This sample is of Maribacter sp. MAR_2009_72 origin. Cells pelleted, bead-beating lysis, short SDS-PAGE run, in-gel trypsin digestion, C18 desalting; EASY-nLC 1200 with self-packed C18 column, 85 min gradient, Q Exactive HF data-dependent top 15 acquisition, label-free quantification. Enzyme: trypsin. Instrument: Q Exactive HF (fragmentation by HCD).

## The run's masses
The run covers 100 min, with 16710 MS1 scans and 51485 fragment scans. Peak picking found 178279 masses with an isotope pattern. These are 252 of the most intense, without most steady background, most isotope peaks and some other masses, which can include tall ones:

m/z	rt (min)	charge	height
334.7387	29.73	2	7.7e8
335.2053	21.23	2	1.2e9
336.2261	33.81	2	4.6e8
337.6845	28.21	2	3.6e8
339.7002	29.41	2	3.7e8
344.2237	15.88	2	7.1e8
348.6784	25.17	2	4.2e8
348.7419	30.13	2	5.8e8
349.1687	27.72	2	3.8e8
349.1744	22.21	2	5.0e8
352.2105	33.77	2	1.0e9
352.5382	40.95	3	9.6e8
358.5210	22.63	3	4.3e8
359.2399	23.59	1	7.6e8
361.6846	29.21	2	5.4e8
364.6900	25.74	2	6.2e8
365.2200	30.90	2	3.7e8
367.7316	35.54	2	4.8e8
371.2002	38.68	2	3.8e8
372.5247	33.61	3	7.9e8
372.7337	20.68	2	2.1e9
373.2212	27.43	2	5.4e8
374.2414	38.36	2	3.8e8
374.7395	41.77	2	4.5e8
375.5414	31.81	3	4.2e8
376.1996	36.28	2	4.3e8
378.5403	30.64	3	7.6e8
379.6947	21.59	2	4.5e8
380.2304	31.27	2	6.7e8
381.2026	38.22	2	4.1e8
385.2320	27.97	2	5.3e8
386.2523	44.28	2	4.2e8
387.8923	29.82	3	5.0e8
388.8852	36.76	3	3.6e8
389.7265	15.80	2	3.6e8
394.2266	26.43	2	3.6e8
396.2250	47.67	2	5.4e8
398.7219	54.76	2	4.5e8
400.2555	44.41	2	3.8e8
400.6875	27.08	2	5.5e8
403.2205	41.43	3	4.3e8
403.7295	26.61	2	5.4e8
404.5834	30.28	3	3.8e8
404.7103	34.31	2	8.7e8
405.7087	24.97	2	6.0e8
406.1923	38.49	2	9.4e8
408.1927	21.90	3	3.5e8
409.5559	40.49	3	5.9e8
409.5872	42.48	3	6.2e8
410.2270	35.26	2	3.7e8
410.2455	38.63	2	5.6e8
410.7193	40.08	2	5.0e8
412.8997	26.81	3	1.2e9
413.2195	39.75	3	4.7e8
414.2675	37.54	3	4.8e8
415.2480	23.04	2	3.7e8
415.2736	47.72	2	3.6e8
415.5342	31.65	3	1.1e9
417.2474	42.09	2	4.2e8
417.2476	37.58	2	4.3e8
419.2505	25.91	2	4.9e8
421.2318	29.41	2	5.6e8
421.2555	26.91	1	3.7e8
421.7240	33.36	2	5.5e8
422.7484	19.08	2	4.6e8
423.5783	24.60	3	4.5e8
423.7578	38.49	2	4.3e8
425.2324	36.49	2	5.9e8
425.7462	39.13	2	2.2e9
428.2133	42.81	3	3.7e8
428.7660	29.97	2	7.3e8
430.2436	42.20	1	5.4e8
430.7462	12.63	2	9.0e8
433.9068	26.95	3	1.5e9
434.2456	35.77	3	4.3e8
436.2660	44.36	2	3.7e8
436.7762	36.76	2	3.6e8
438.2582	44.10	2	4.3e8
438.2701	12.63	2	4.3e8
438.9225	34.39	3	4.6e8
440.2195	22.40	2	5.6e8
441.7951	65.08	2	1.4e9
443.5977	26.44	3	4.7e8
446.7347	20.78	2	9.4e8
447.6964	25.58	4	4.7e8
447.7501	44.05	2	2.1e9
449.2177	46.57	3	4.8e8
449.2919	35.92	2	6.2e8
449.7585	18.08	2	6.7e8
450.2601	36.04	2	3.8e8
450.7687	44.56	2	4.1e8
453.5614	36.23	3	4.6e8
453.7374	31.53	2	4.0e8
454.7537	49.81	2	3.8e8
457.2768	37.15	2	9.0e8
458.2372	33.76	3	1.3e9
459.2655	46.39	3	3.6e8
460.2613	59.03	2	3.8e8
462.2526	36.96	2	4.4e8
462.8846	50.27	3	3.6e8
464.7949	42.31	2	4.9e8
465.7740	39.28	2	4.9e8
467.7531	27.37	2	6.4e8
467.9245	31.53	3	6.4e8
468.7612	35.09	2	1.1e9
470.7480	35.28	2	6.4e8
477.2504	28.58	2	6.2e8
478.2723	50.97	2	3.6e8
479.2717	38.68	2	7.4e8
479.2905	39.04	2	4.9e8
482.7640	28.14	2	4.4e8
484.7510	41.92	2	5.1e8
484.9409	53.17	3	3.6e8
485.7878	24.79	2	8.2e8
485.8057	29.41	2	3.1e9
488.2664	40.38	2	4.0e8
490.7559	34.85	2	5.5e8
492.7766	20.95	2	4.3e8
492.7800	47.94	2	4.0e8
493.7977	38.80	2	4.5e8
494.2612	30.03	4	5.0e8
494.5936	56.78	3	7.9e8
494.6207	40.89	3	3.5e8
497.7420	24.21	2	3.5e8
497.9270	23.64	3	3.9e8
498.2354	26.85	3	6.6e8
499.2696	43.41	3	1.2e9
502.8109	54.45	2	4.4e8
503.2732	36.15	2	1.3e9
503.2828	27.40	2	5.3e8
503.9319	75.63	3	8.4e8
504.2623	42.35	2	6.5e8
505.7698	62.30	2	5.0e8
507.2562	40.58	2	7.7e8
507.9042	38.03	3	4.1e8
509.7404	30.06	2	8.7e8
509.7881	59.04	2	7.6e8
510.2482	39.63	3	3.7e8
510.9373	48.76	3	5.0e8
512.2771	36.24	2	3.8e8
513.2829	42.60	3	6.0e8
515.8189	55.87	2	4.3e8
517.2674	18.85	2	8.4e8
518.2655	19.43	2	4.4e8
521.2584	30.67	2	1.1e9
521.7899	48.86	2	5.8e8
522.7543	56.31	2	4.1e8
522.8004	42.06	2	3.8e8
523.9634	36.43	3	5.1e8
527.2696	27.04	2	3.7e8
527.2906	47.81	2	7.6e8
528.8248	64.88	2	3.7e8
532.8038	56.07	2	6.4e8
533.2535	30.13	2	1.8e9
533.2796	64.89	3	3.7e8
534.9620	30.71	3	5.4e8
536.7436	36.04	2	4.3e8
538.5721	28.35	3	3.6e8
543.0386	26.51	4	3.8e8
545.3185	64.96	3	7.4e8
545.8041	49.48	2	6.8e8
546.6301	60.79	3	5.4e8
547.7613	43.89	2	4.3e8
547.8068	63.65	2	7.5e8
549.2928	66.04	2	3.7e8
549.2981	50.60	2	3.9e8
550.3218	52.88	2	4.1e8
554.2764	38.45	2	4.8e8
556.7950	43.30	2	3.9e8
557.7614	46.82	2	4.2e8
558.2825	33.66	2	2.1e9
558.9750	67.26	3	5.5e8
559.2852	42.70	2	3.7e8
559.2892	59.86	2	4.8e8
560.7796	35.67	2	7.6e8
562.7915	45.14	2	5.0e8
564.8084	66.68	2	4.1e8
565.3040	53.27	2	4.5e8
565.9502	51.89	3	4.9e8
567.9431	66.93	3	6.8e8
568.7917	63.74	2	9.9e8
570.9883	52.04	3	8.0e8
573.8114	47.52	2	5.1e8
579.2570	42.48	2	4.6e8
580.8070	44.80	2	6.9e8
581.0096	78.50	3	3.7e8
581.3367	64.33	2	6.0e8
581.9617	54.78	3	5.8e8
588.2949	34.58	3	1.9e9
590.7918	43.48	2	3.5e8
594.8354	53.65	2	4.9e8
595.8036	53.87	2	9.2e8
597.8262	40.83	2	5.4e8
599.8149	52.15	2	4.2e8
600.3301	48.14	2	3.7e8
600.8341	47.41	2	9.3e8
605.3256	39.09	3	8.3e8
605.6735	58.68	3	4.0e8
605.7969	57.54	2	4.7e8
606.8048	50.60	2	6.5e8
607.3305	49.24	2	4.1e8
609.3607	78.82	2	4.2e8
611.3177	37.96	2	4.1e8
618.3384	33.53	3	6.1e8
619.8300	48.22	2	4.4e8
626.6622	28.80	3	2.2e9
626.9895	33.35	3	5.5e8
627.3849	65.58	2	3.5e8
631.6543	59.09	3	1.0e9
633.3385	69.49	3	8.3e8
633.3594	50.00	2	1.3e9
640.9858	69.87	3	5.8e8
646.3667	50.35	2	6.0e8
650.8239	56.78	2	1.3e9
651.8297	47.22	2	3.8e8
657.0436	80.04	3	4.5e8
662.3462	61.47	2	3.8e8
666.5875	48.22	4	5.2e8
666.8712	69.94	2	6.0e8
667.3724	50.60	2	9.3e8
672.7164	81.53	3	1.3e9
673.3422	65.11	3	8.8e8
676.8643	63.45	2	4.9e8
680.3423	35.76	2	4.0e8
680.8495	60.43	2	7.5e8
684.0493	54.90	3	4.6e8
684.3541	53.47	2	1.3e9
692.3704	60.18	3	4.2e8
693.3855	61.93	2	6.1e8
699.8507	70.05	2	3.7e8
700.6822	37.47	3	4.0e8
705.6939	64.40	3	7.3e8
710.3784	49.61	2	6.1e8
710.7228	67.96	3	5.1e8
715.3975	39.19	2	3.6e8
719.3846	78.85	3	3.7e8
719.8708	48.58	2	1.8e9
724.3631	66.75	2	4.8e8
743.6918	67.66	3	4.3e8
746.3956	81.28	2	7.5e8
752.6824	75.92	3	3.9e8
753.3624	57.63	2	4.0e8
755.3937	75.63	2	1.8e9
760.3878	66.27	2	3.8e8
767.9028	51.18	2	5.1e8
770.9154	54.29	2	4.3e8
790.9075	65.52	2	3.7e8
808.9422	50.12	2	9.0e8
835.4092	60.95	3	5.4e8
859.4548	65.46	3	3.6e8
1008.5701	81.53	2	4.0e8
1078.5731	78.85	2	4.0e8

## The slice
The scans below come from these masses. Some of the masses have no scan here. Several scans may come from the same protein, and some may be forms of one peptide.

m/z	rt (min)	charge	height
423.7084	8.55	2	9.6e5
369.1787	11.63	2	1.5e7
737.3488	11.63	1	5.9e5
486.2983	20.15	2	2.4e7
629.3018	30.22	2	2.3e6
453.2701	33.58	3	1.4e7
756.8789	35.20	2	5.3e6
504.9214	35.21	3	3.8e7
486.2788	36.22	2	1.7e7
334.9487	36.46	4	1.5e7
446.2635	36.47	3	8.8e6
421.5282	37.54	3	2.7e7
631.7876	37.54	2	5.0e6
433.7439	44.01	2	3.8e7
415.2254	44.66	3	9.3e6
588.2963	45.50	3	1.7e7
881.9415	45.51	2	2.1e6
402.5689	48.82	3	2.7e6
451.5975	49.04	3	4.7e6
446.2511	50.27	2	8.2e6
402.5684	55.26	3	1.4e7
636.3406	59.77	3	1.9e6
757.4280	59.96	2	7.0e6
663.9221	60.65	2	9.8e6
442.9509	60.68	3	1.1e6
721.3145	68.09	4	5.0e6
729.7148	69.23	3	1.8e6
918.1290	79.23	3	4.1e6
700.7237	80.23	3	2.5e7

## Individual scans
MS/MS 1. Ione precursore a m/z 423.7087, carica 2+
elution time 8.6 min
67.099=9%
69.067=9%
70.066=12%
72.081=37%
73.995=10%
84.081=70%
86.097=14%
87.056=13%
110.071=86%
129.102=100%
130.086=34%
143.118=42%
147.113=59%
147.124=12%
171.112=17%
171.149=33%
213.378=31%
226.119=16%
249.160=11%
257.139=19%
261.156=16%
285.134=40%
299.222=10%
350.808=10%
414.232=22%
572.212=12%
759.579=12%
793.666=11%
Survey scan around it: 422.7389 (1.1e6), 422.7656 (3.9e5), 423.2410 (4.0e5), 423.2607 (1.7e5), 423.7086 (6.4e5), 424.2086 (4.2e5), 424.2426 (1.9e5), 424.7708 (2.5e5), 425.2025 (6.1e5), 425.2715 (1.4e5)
Interpretation: HFTEANK [low]
Explained peaks:
y(1)-H2O 129.102
imm. H 110.071
imm. K-NH3 84.081
y(1) 147.113
b(2) 285.134
y(1)-NH3 130.086
a(2) 257.139
y(2) 261.156
imm. N 87.056

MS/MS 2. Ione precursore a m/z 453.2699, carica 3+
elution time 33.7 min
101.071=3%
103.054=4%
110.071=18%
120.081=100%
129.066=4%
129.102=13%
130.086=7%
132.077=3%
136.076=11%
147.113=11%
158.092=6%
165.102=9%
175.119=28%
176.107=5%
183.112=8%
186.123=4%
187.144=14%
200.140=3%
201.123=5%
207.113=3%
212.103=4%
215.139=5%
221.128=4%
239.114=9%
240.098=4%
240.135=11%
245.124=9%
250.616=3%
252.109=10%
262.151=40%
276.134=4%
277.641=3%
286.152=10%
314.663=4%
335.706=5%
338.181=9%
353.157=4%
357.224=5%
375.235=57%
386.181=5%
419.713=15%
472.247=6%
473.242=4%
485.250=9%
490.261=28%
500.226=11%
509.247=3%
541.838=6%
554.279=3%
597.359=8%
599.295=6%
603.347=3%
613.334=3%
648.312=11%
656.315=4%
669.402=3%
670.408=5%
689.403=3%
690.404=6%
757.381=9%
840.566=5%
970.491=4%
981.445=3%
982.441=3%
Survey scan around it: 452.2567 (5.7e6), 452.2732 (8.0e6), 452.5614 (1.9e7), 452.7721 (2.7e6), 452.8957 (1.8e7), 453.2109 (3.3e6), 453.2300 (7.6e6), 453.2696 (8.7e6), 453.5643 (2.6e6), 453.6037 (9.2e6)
Interpretation: FQNQTLRPILK [high]
Explained peaks:
imm. F 120.081
y(3)²⁺ 187.144
y(1)-H2O 129.102
b(4)-H2O 500.226
y(1) 147.113
y(10)-NH3²⁺ 597.359
y(1)-NH3 130.086
y(9)²⁺ 541.838
y(7) 840.566
b(2) 276.134
imm. Q 101.071

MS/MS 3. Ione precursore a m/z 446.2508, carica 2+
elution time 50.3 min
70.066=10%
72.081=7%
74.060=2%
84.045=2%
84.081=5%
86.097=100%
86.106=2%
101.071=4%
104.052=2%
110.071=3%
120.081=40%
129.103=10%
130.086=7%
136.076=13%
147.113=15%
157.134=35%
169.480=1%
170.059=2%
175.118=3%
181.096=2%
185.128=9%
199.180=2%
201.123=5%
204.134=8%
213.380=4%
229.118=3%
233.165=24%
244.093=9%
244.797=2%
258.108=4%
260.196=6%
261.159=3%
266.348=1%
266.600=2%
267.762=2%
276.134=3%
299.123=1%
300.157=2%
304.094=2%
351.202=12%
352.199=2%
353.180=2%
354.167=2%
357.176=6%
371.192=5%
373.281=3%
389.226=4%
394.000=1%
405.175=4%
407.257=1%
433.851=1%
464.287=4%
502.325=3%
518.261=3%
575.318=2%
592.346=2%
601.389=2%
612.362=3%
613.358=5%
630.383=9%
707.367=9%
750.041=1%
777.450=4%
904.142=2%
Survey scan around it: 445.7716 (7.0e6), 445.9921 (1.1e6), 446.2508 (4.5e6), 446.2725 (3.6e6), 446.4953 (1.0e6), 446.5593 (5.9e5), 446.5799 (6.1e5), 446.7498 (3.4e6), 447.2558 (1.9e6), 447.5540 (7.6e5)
Interpretation: ALDQIFGK [very high]
Explained peaks:
imm. L/I 86.097
imm. F 120.081
a(2) 157.134
y(1) 147.113
y(3) 351.202
y(1)-H2O 129.103
b(2) 185.128
internal DQ 244.093
y(6) 707.367
y(2) 204.134
y(1)-NH3 130.086
internal LDQ 357.176
imm. K-NH3 84.081
internal LD-CO 201.123
imm. Q 101.071
y(4) 464.287
internal LD 229.118
imm. Q-NH3 84.045
y(5)-NH3 575.318
y(5) 592.346
b(3) 300.157
Likely also present: LFQELIK, charge 2, m/z 445.77; its peaks: y(2) 260.196, b(2) 261.159, y(3) 373.281, y(4) 502.325, b(4) 518.261, y(5) 630.383, y(6) 777.450

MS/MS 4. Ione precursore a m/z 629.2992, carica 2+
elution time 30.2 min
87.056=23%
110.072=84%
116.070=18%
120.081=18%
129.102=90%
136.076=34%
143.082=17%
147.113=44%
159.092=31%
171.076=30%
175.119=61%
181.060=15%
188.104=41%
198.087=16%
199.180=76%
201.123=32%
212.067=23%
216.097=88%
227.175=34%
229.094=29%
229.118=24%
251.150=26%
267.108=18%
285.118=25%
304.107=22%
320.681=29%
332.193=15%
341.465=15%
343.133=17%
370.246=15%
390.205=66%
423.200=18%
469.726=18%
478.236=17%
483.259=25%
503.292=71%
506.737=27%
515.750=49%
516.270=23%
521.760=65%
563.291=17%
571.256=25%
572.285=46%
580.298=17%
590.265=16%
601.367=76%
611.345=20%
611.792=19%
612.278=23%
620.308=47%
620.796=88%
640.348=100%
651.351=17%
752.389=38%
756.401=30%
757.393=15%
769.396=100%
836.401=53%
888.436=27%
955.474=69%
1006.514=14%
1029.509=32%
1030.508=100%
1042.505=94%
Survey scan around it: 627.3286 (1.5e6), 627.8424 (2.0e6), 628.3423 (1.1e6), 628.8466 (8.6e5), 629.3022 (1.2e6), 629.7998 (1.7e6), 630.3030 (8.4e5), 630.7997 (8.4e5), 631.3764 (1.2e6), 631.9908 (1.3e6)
Interpretation: NTSWEHLTNR [high]
Explained peaks:
y(6) 769.396
y(5) 640.348
y(8) 1042.505
b(2) 216.097
precursor-NH3²⁺ 620.796
imm. H 110.072
y(4) 503.292
y(7) 955.474
y(3) 390.205
y(8)²⁺ 521.760
y(1) 175.119
precursor-H2O²⁺ 620.308
y(9)²⁺ 572.285
a(2) 188.104
imm. W 159.092
y(5)²⁺ 320.681
internal HL 251.150
b(3)-H2O 285.118
a(1) 87.056
y(7)-NH3²⁺ 469.726
internal EH 267.108
y(7)²⁺ 478.236
b(2)-H2O 198.087

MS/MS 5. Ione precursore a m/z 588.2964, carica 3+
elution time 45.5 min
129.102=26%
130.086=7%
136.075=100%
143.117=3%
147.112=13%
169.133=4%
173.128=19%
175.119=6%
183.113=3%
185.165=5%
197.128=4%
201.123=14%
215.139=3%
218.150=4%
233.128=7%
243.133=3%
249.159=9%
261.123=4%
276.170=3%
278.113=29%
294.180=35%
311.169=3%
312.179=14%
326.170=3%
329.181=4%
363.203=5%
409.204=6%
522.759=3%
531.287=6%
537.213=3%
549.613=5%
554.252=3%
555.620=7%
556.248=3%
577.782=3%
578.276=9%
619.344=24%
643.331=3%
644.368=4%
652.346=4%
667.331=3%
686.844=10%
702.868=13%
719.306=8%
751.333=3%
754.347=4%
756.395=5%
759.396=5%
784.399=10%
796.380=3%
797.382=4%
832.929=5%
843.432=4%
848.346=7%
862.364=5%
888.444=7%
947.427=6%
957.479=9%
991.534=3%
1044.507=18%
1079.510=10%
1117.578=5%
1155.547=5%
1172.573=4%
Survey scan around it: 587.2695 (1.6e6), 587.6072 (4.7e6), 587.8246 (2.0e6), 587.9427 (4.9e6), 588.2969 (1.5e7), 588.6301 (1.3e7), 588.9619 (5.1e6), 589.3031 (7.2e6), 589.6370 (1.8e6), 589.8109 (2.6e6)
Interpretation: GGYISLQSNSHPIDFK [very high]
Explained peaks:
imm. Y 136.075
y(2) 294.180
b(3) 278.113
y(1)-H2O 129.102
y(5) 619.344
internal IS-CO 173.128
y(9) 1044.507
internal IS 201.123
y(1) 147.112
y(12)²⁺ 686.844
y(10)-NH3²⁺ 578.276
y(8) 957.479
y(1)-NH3 130.086
y(3) 409.204
y(6) 756.395
y(10)-NH3 1155.547
y(10) 1172.573
internal SLQ 329.181
y(7) 843.432
y(11)²⁺ 643.331
y(10)-H2O²⁺ 577.782
internal PID 326.170
internal IS-H2O 183.113
y(2)-H2O 276.170
internal SLQ-H2O 311.169
y(9)²⁺ 522.759

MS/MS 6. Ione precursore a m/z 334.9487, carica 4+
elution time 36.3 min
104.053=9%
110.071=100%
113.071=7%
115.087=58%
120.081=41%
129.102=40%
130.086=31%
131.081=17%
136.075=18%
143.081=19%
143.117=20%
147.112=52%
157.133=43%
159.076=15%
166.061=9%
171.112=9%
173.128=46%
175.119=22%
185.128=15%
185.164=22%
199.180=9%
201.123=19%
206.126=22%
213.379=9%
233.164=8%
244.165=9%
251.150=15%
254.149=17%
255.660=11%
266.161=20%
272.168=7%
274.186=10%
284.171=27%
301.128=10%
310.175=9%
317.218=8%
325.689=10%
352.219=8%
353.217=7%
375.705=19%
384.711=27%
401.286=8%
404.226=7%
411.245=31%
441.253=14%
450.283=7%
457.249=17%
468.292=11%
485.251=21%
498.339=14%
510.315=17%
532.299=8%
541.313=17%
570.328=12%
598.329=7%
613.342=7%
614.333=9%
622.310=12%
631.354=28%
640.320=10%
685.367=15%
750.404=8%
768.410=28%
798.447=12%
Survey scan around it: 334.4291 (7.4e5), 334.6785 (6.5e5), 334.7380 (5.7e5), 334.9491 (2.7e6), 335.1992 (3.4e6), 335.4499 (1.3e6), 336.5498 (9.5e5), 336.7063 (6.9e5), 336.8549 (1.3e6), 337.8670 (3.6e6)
Interpretation: LAASLIHYAIHK [very high]
Explained peaks:
imm. H 110.071
y(1) 147.112
a(2) 157.133
y(1)-H2O 129.102
y(1)-NH3 130.086
y(5) 631.354
y(6) 768.410
y(6)²⁺ 384.711
y(2) 284.171
internal IHYA 485.251
y(2)-H2O 266.161
imm. Y 136.075
y(9)²⁺ 541.313
b(2) 185.128
y(7)²⁺ 441.253
y(4) 468.292
y(5)-NH3 614.333
y(4)-H2O 450.283

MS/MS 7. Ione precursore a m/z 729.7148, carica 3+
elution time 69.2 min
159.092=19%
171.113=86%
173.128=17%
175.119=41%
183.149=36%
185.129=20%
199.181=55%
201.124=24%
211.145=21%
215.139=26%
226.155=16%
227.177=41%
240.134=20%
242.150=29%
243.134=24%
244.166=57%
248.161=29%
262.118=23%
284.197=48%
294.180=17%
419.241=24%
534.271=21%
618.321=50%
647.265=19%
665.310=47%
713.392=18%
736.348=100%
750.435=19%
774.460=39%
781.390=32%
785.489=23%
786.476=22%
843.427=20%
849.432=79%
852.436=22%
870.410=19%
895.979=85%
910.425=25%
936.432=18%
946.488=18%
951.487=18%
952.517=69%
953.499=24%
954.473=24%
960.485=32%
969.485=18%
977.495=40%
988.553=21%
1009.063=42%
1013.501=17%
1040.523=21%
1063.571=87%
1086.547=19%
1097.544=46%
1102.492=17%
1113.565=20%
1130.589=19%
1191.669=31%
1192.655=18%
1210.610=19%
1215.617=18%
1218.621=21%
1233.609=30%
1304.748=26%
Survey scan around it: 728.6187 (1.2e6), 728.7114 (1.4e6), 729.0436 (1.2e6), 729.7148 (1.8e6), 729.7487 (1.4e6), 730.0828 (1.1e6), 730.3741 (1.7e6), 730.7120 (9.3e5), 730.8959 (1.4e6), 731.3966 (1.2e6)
Interpretation: VGPYHTNTVAGLQLAMDMLR [high]
Explained peaks:
y(6) 736.348
y(7) 849.432
y(5) 665.310
b(11) 1097.544
y(1) 175.119
y(8) 977.495
internal AGL 242.150
y(3) 419.241
b(10) 1040.523
y(4) 534.271
y(11) 1218.621
b(8) 870.410
b(12) 1210.610
y(10)-NH3 1130.589
b(9) 969.485
a(3) 226.155

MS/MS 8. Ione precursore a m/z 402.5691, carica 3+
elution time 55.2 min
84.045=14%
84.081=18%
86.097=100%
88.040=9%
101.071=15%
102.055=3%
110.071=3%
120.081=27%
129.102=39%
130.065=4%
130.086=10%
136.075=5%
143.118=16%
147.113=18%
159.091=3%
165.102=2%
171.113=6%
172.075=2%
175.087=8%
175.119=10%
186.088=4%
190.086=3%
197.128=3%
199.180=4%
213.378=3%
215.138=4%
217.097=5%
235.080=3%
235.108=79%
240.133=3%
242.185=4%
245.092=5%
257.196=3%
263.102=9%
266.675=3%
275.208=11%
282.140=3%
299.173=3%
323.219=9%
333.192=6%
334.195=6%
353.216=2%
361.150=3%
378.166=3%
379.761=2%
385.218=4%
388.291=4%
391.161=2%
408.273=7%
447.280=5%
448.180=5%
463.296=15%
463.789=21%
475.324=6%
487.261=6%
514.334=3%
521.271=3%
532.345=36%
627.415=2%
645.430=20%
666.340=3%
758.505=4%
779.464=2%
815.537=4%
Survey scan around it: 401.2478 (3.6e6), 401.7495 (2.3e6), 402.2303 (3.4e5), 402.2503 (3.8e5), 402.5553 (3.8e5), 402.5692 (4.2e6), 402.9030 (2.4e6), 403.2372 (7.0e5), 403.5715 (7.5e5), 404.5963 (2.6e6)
Interpretation: DFQGLLGSIKK [very high]
Explained peaks:
imm. L/I 86.097
a(2) 235.108
y(1)-H2O 129.102
y(5) 532.345
imm. F 120.081
y(9)-NH3²⁺ 463.789
y(6) 645.430
imm. K-NH3 84.081
y(1) 147.113
internal GL-CO 143.118
imm. Q 101.071
y(9)-H2O²⁺ 463.296
imm. Q-NH3 84.045
y(2) 275.208
y(1)-NH3 130.086
a(1) 88.040
y(6)²⁺ 323.219
b(2) 263.102
y(8)²⁺ 408.273
internal GL 171.113
y(4) 475.324
b(4) 448.180
b(2)-H2O 245.092
y(8) 815.537
y(3) 388.291
internal QG 186.088
internal IK 242.185
internal QGL 299.173
y(2)-H2O 257.196
y(5)²⁺ 266.675
y(5)-H2O 514.334
b(3) 391.161
y(7)²⁺ 379.761
y(6)-H2O 627.415

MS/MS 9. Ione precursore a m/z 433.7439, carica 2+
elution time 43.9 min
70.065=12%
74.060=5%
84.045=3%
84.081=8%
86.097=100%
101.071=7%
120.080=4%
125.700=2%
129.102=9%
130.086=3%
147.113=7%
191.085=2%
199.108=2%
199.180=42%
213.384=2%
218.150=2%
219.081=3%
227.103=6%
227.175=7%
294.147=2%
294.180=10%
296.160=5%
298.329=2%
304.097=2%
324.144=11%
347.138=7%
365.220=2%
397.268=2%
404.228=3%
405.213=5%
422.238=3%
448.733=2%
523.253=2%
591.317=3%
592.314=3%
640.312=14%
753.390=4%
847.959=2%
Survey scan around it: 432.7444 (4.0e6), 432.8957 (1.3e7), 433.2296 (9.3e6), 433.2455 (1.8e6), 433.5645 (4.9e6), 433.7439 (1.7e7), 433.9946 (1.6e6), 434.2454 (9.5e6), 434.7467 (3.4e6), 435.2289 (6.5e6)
Interpretation: LLSMQFK [very high]
Explained peaks:
imm. L/I 86.097
a(2) 199.180
y(5) 640.312
y(2) 294.180
y(1)-H2O 129.102
imm. K-NH3 84.081
imm. Q 101.071
internal SMQ 347.138
b(2) 227.175
y(1) 147.113
y(3)-NH3 405.213
y(6) 753.390
imm. F 120.080
y(3) 422.238
y(3)-H2O 404.228
y(1)-NH3 130.086
imm. Q-NH3 84.045
internal SM 219.081
internal SM-CO 191.085

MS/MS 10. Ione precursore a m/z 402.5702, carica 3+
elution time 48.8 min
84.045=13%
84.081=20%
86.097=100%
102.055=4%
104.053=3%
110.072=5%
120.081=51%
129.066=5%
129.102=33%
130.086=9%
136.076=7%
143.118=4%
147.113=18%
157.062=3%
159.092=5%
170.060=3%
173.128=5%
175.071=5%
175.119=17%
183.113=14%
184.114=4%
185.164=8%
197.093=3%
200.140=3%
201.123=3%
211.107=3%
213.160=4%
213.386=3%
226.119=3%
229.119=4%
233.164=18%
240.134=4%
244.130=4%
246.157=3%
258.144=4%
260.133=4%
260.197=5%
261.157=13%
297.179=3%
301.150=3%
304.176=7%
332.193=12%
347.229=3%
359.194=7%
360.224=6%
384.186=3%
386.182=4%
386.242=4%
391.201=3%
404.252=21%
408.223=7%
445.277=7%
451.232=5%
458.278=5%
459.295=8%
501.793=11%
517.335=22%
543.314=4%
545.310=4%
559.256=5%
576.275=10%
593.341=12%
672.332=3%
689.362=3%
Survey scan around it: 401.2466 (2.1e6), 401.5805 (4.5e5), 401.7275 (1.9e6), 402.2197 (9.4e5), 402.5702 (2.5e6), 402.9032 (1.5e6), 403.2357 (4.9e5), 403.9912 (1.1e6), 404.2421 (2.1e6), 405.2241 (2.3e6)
Interpretation: KDFQGLLGSIK [high]
Explained peaks:
imm. L/I 86.097
imm. F 120.081
y(1)-H2O 129.102
y(5) 517.335
y(4) 404.252
imm. K-NH3 84.081
y(1) 147.113
internal SI-H2O 183.113
imm. Q-NH3 84.045
b(5) 576.275
y(1)-NH3 130.086
internal SI-CO 173.128
y(2) 260.197
b(5)-NH3 559.256
b(2) 244.130
y(4)-H2O 386.242
internal SI-H2O+i 184.114
b(4)²⁺ 260.133
internal LGS 258.144
internal LGS-H2O 240.134
b(6) 689.362
internal SI 201.123
b(6)-NH3 672.332
b(2)-H2O 226.119
y(3) 347.229
b(3) 391.201

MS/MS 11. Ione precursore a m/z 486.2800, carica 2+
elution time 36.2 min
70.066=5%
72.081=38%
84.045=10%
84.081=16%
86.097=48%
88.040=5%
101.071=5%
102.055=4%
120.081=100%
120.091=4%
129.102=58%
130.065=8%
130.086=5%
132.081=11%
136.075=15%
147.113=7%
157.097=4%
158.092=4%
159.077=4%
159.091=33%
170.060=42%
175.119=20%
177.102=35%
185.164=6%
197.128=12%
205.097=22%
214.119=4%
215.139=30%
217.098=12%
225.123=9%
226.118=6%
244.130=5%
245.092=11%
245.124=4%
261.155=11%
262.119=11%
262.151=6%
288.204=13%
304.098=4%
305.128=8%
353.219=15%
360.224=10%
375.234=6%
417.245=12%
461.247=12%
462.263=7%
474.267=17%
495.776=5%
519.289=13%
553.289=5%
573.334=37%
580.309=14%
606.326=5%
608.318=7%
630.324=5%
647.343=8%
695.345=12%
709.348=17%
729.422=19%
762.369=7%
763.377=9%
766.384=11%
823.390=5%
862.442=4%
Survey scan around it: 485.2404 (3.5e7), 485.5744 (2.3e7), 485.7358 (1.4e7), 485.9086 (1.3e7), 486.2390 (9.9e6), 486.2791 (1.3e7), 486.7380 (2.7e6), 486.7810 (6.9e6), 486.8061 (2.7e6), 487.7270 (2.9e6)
Interpretation: ELGVVNVGGK [very high]
Explained peaks:
y(1)-H2O 129.102
imm. L/I 86.097
imm. V 72.081
y(6) 573.334
a(2) 215.139
y(8) 729.422
y(5) 474.267
imm. K-NH3 84.081
y(3) 261.155
imm. E-H2O 84.045
y(4) 360.224
b(2)-H2O 225.123
y(1) 147.113
y(3)-NH3 244.130
y(1)-NH3 130.086
a(1) 102.055
internal VGG 214.119
Likely also present: WYDKVDQGSLSR, charge 3, m/z 485.24; its peaks: y(1) 175.119, y(2) 262.151, y(3) 375.234, y(4) 462.263, y(5) 519.289, y(6) 647.343, y(7) 762.369

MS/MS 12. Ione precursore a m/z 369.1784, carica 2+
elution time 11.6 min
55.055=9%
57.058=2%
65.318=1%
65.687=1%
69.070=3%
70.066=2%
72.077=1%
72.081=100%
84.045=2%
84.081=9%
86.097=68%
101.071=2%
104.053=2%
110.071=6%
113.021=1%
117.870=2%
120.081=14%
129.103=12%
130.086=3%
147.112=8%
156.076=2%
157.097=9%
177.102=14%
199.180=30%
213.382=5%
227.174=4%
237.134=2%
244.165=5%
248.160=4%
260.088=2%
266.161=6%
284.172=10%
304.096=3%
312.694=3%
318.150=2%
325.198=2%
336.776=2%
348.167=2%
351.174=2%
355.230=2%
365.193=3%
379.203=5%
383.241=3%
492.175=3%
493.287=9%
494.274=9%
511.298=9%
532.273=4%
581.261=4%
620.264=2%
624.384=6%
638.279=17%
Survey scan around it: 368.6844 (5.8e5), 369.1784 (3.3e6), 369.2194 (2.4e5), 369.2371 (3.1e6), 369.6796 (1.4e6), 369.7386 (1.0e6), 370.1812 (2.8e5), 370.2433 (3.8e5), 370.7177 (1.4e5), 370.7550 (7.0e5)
Interpretation: VGSDMTK [high]
Explained peaks:
imm. V 72.081
y(6) 638.279
a(2) 129.103
b(2) 157.097
imm. K-NH3 84.081
y(1) 147.112
y(3) 379.203
y(2) 248.160
y(5) 581.261
y(1)-NH3 130.086
imm. M 104.053
internal GSD 260.088
y(6)-H2O 620.264

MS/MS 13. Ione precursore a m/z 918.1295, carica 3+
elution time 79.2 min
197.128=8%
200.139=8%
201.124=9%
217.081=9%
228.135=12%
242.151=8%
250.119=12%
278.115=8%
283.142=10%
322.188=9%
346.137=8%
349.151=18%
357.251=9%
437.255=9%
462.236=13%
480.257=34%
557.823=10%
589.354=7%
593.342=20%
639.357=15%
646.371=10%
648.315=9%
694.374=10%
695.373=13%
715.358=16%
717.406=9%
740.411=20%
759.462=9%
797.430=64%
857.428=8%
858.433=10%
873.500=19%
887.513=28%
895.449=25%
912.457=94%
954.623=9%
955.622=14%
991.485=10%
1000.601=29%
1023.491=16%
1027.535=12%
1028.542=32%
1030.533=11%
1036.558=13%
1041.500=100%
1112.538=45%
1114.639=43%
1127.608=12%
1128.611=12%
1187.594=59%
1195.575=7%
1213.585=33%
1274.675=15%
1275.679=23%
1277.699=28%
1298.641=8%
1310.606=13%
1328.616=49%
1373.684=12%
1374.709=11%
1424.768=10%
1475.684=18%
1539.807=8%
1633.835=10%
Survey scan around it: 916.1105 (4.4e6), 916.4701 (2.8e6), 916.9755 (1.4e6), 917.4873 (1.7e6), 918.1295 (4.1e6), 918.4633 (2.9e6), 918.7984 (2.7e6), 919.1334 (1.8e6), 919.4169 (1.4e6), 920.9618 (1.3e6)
Interpretation: AGLPLHQGLLNYFDTAEN[Deamidated]GFISAFR [very high]
Explained peaks:
y(9) 1041.500
y(8) 912.457
y(7) 797.430
y(12) 1328.616
y(10) 1112.538
b(11) 1114.639
y(4) 480.257
y(11) 1213.585
b(10) 1000.601
b(12) 1277.699
b(9) 887.513
y(6) 740.411
y(5) 593.342
y(13) 1475.684
y(9)-H2O 1023.491
b(12)²⁺ 639.357
y(12)-H2O 1310.606
internal LN 228.135
internal NY-CO 250.119
b(13) 1424.768
b(11)²⁺ 557.823
internal PLHQGL 646.371
internal IS 201.124
internal DT 217.081
y(2) 322.188
b(7) 717.406
b(3) 242.151
internal NY 278.115
b(14) 1539.807
internal LN-CO 200.139
y(11)-H2O 1195.575

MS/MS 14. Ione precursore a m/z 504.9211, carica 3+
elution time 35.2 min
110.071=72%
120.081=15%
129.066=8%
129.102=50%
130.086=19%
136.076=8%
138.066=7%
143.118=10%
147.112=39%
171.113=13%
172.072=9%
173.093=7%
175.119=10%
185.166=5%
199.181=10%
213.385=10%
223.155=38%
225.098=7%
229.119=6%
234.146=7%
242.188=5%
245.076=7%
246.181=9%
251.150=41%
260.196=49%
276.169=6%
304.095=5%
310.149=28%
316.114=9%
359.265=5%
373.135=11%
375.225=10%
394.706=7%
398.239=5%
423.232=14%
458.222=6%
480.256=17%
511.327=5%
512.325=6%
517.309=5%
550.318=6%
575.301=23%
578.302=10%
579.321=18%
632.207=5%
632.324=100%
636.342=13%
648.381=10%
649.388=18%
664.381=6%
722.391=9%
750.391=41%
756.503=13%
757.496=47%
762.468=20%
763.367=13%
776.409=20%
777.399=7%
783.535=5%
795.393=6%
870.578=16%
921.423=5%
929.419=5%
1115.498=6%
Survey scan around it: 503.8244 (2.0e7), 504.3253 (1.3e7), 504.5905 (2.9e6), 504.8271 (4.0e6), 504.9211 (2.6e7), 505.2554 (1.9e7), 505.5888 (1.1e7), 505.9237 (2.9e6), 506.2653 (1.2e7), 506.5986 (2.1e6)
Interpretation: TAHIGVGNMGAEDLK [very high]
Explained peaks:
y(6) 632.324
imm. H 110.071
y(1)-H2O 129.102
y(2) 260.196
b(8) 750.391
internal HI 251.150
y(1) 147.112
internal HI-CO 223.155
b(3) 310.149
y(5) 575.301
y(1)-NH3 130.086
b(6) 579.321
b(5) 480.256
b(4) 423.232
b(7) 636.342
internal IG 171.113
y(7) 763.367
internal GAED 373.135
internal IG-CO 143.118
y(3) 375.225
internal AED 316.114
internal GN 172.072
a(8) 722.391
internal GA 129.066
internal ED 245.076
b(2) 173.093
internal DL 229.119
b(10)-NH3 921.423
y(2)-H2O 242.188

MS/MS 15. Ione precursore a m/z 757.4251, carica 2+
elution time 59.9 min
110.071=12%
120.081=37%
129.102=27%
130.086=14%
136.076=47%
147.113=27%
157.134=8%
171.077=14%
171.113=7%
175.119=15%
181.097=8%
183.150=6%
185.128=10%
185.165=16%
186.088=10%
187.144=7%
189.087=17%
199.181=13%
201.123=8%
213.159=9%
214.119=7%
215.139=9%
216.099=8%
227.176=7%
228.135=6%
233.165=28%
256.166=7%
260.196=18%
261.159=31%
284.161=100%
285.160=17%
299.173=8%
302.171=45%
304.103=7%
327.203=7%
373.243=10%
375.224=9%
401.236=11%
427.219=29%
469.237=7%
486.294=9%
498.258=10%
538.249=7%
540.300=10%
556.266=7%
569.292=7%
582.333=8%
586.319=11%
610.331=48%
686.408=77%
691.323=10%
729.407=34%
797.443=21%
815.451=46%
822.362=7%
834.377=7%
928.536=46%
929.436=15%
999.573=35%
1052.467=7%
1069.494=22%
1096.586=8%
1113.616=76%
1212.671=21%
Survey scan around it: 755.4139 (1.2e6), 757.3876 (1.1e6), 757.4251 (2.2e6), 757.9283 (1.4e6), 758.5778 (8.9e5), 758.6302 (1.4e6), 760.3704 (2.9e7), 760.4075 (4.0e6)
Interpretation: STLVNAIEPTLDIK [very high]
Explained peaks:
b(3)-H2O 284.161
y(6) 686.408
y(10) 1113.616
y(8) 928.536
y(7) 815.451
b(3) 302.171
y(9) 999.573
internal PTLD 427.219
y(1) 147.113
y(1)-H2O 129.102
y(7)-H2O 797.443
y(2) 260.196
b(2) 189.087
internal LV-CO 185.165
y(1)-NH3 130.086
b(2)-H2O 171.077
b(4) 401.236
b(6) 586.319
internal PTLDI 540.300
internal AI 185.128
internal NA 186.088
b(5)-NH3 498.258
a(4) 373.243
y(3) 375.224
internal TL 215.139
internal LV 213.159
internal AI-CO 157.134
y(10)-NH3 1096.586
internal NAI 299.173
internal LVN 327.203
internal TL-CO 187.144
b(6)-NH3 569.292
internal VN 214.119

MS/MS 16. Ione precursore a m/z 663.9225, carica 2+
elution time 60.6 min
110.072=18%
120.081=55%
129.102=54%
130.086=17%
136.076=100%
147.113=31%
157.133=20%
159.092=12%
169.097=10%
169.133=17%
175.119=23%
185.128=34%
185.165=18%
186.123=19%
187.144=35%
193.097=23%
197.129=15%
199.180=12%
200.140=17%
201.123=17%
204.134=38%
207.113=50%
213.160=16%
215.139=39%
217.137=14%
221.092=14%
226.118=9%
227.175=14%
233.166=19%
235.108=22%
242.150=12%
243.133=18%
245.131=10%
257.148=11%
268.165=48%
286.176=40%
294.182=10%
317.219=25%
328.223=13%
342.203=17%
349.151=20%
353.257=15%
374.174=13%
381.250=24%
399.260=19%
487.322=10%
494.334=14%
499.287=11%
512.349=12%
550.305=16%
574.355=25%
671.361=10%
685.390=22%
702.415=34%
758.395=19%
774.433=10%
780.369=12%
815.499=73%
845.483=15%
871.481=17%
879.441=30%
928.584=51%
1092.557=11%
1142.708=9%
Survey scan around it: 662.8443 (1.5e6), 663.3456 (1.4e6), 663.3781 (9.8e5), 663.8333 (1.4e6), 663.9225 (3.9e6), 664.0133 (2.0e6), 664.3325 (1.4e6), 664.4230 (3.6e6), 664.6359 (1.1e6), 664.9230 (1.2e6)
Interpretation: LATLLIQSGIIGK [very high]
Explained peaks:
y(8) 815.499
y(1)-H2O 129.102
y(9) 928.584
b(3)-H2O 268.165
b(3) 286.176
y(2) 204.134
y(7) 702.415
b(2) 185.128
y(1) 147.113
y(6) 574.355
y(3) 317.219
b(4)-H2O 381.250
y(7)-NH3 685.390
a(2) 157.133
b(4) 399.260
y(2)-H2O 186.123
y(1)-NH3 130.086
b(5)-H2O 494.334
internal TLL 328.223
b(5) 512.349
y(5) 487.322
y(11) 1142.708
Likely also present: IVEIISGGPVWR, charge 2, m/z 663.38; its peaks: y(1) 175.119, b(2) 213.160, b(3) 342.203, y(6) 671.361, y(7) 758.395, y(8) 871.481

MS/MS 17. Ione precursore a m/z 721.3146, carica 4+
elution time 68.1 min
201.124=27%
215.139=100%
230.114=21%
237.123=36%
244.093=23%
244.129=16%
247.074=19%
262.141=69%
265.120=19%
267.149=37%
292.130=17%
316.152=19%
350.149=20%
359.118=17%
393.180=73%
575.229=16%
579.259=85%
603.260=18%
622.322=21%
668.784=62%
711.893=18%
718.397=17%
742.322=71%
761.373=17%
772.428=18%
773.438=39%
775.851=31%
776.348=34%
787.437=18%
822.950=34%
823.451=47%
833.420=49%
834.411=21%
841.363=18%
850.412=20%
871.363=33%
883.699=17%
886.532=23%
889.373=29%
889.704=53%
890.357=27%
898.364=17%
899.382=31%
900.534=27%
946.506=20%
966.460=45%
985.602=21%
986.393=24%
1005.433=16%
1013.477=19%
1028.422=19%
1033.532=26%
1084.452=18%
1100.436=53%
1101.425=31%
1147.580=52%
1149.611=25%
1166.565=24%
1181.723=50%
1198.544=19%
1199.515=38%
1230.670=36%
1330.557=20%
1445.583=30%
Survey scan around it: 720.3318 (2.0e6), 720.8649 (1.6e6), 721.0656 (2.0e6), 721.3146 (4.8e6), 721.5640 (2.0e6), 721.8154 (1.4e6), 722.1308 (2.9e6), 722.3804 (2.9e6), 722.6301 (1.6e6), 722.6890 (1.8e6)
Interpretation: TIMDEEKTFFAHEM[Oxidation]VADEYWMDK [moderate] / TIM[Oxidation]DEEKTFFAHEMVADEYWMDK [very low]
Explained peaks, taking the likeliest candidate:
b(2) 215.139
y(4) 579.259
y(3) 393.180
y(5) 742.322
y(2) 262.141
y(6) 871.363
y(7) 986.393
y(2)-H2O 244.129

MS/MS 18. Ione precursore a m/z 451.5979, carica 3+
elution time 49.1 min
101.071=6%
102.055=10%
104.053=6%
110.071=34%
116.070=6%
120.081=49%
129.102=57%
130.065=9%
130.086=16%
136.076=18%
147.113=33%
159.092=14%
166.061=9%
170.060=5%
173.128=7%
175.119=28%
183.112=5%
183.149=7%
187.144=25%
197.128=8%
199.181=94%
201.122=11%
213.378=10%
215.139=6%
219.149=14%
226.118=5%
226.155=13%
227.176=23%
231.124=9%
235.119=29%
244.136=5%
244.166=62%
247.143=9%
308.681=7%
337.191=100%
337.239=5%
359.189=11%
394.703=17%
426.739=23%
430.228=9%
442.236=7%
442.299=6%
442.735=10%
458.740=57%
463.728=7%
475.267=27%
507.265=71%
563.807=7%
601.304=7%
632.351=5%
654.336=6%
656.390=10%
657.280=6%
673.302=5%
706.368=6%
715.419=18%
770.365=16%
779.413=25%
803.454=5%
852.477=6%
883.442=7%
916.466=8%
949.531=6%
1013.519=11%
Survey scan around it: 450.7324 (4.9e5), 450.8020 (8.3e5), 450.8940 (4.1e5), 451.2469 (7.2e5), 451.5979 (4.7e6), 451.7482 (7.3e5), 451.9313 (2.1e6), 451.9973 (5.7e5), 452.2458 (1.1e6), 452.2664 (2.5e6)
Interpretation: LLLPHFM[Oxidation]QLPK [very high]
Explained peaks:
a(2) 199.181
y(8)²⁺ 507.265
y(2) 244.166
y(1)-H2O 129.102
y(7)²⁺ 458.740
imm. F 120.081
imm. H 110.071
y(1) 147.113
internal PH 235.119
y(8)-CH4SO²⁺ 475.267
y(6) 779.413
b(2) 227.176
y(7)-CH4SO²⁺ 426.739
y(1)-NH3 130.086
internal PHFM[Oxidation]QL 770.365
y(2)-H2O 226.155
y(8) 1013.519
y(7) 916.466
y(9)²⁺ 563.807
y(8)-CH4SO 949.531
internal PHFM[Oxidation]Q 657.280
y(7)-CH4SO 852.477
imm. Q 101.071
imm. M 104.053
y(5) 632.351

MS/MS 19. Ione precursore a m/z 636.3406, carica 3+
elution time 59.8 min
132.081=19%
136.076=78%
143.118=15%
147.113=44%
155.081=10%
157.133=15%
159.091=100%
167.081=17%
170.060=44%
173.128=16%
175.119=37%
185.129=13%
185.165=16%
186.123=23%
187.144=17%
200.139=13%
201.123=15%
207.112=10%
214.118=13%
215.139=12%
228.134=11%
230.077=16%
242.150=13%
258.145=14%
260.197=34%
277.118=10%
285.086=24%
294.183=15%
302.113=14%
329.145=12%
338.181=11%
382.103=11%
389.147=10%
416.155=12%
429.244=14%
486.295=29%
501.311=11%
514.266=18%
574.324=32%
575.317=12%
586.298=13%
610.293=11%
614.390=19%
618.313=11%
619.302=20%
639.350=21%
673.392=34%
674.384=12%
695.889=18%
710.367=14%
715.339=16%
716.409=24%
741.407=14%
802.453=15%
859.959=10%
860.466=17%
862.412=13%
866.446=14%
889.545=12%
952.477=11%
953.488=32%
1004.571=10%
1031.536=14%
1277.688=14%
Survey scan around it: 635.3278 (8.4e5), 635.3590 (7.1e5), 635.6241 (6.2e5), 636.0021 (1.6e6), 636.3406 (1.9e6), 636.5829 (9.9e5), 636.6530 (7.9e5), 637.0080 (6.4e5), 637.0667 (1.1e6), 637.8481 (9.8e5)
Interpretation: unassigned
Part of the spectrum fits: WDNVLSWDFKKPEIK, charge 3, m/z 635.67; its peaks: y(1) 147.113, y(2) 260.197, b(2) 302.113, b(3) 416.155, y(4) 486.295, y(5) 614.390, b(6) 715.339, y(7) 889.545, y(8) 1004.571, y(10) 1277.688

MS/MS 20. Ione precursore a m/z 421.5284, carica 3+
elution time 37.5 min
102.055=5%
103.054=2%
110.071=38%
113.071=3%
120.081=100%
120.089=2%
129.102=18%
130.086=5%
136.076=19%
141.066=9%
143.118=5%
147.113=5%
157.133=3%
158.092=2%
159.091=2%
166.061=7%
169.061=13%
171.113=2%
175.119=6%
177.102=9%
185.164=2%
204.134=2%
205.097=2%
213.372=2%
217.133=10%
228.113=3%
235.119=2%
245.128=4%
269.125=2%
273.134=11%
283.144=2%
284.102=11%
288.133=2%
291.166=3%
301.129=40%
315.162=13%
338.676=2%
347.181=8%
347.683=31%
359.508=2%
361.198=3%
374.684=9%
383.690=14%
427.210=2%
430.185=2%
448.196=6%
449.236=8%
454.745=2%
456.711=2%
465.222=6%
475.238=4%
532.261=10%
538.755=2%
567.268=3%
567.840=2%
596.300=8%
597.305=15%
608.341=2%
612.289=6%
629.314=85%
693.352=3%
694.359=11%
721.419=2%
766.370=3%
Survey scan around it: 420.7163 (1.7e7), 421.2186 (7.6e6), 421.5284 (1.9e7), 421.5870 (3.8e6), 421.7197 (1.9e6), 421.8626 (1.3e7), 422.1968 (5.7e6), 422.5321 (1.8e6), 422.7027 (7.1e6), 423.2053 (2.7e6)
Interpretation: EGFYHPGNWR [very high]
Explained peaks:
imm. F 120.081
y(5) 629.314
internal YH 301.129
imm. H 110.071
imm. Y 136.076
y(6)²⁺ 383.690
y(5)²⁺ 315.162
b(2)-H2O 169.061
internal YH-CO 273.134
y(4) 532.261
internal GF-CO 177.102
y(7)²⁺ 465.222
y(1) 175.119
y(5)-NH3 612.289
internal FYH 448.196
a(1) 102.055
y(3) 475.238
y(2) 361.198
y(9)²⁺ 567.268
y(6) 766.370
y(8)²⁺ 538.755
y(1)-NH3 158.092
internal GF 205.097
imm. W 159.091
internal HP 235.119
y(8)³⁺ 359.508
internal PGN 269.125
y(7)-NH3²⁺ 456.711

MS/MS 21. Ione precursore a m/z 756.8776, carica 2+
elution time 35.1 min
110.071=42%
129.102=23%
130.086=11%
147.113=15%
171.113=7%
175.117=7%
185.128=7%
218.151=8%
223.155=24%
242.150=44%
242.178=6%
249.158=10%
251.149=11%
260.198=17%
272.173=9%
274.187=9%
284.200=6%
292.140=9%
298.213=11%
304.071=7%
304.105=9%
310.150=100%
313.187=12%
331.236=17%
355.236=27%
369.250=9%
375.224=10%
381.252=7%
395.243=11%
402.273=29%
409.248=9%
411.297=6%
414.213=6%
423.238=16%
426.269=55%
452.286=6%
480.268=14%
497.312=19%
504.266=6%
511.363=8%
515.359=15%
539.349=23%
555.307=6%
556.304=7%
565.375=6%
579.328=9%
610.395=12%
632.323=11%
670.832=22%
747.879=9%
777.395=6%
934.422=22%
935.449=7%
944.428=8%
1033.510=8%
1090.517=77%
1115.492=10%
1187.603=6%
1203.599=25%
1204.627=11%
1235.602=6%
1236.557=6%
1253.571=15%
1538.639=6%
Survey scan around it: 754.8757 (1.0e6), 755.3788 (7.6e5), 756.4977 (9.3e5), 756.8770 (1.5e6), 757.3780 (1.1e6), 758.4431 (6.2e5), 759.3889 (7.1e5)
The same neutral mass as scan 14, in a different charge state and at about the same time. Shared peaks include that scan's b(3), b(4), b(6), y(1), y(2), y(3) and y(6).
Interpretation: TAHIGVGNMGAEDLK [very high]
Explained peaks:
b(3) 310.150
y(11) 1090.517
imm. H 110.071
y(12) 1203.599
internal HI-CO 223.155
y(1)-H2O 129.102
y(9) 934.422
y(13)²⁺ 670.832
y(2) 260.198
b(4) 423.238
y(1) 147.113
b(13) 1253.571
a(4) 395.243
y(1)-NH3 130.086
y(6) 632.323
internal HI 251.149
y(3) 375.224
b(3)-H2O 292.140
b(6) 579.328
precursor-H2O²⁺ 747.879
y(10) 1033.510
internal IG 171.113
y(4) 504.266

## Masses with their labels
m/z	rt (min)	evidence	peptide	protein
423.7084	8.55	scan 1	HFTEANK (only a guess)	VWFA domain-containing protein (A0ABY0UDM8), if the peptide is right
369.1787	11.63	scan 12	VGSDMTK	-
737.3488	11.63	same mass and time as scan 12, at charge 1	VGSDMTK	-
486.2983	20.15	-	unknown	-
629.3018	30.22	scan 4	NTSWEHLTNR	-
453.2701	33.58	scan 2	FQNQTLRPILK	-
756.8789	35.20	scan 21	TAHIGVGNMGAEDLK	Predicted dehydrogenase (A0ABY0UJM1)
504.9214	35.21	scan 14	TAHIGVGNMGAEDLK	Predicted dehydrogenase (A0ABY0UJM1)
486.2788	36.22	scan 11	ELGVVNVGGK	-
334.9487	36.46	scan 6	LAASLIHYAIHK	-
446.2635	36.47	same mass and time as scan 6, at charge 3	LAASLIHYAIHK	-
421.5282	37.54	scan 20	EGFYHPGNWR	Predicted dehydrogenase (A0ABY0UJM1)
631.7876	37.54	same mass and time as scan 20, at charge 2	EGFYHPGNWR	Predicted dehydrogenase (A0ABY0UJM1)
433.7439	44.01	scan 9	LLSMQFK	-
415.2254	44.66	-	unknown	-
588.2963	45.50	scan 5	GGYISLQSNSHPIDFK	-
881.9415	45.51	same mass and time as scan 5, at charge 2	GGYISLQSNSHPIDFK	-
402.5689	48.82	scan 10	KDFQGLLGSIK	Uncharacterized protein (A0A223V6K4)
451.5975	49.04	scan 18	LLLPHFM[Oxidation]QLPK	Predicted dehydrogenase (A0ABY0UJM1)
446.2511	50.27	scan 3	ALDQIFGK	VWFA domain-containing protein (A0ABY0UDM8)
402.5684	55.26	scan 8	DFQGLLGSIKK	Uncharacterized protein (A0A223V6K4)
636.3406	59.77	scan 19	unknown	-
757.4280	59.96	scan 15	STLVNAIEPTLDIK	-
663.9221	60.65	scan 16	LATLLIQSGIIGK	Predicted dehydrogenase (A0ABY0UJM1)
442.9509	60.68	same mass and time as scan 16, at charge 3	LATLLIQSGIIGK	Predicted dehydrogenase (A0ABY0UJM1)
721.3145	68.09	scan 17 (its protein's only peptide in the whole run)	TIMDEEKTFFAHEM[Oxidation]VADEYWMDK (site uncertain)	speB (rests on one peptide)
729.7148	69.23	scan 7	VGPYHTNTVAGLQLAMDMLR	VWFA domain-containing protein (A0ABY0UDM8)
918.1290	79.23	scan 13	AGLPLHQGLLNYFDTAEN[Deamidated]GFISAFR	-
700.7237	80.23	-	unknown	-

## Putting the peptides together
- Scans 3 and 7: 2 peptides of VWFA domain-containing protein (SAMN05192545_1507, A0ABY0UDM8, Maribacter dokdonensis). These scans cover residues 113-120 and 257-276 of its 383 residues. Scan 1 may belong here too.
- Scans 8 and 10: 2 peptides of Uncharacterized protein (CJ263_12995, A0A223V6K4, Maribacter cobaltidurans). These scans cover residues 25-36 of its 489 residues.
- Scans 14, 16, 18, 20 and 21: 4 peptides of Predicted dehydrogenase (SAMN05192545_2054, A0ABY0UJM1, Maribacter dokdonensis). These scans cover residues 38-52, 167-179, 224-233 and 364-374 of its 478 residues.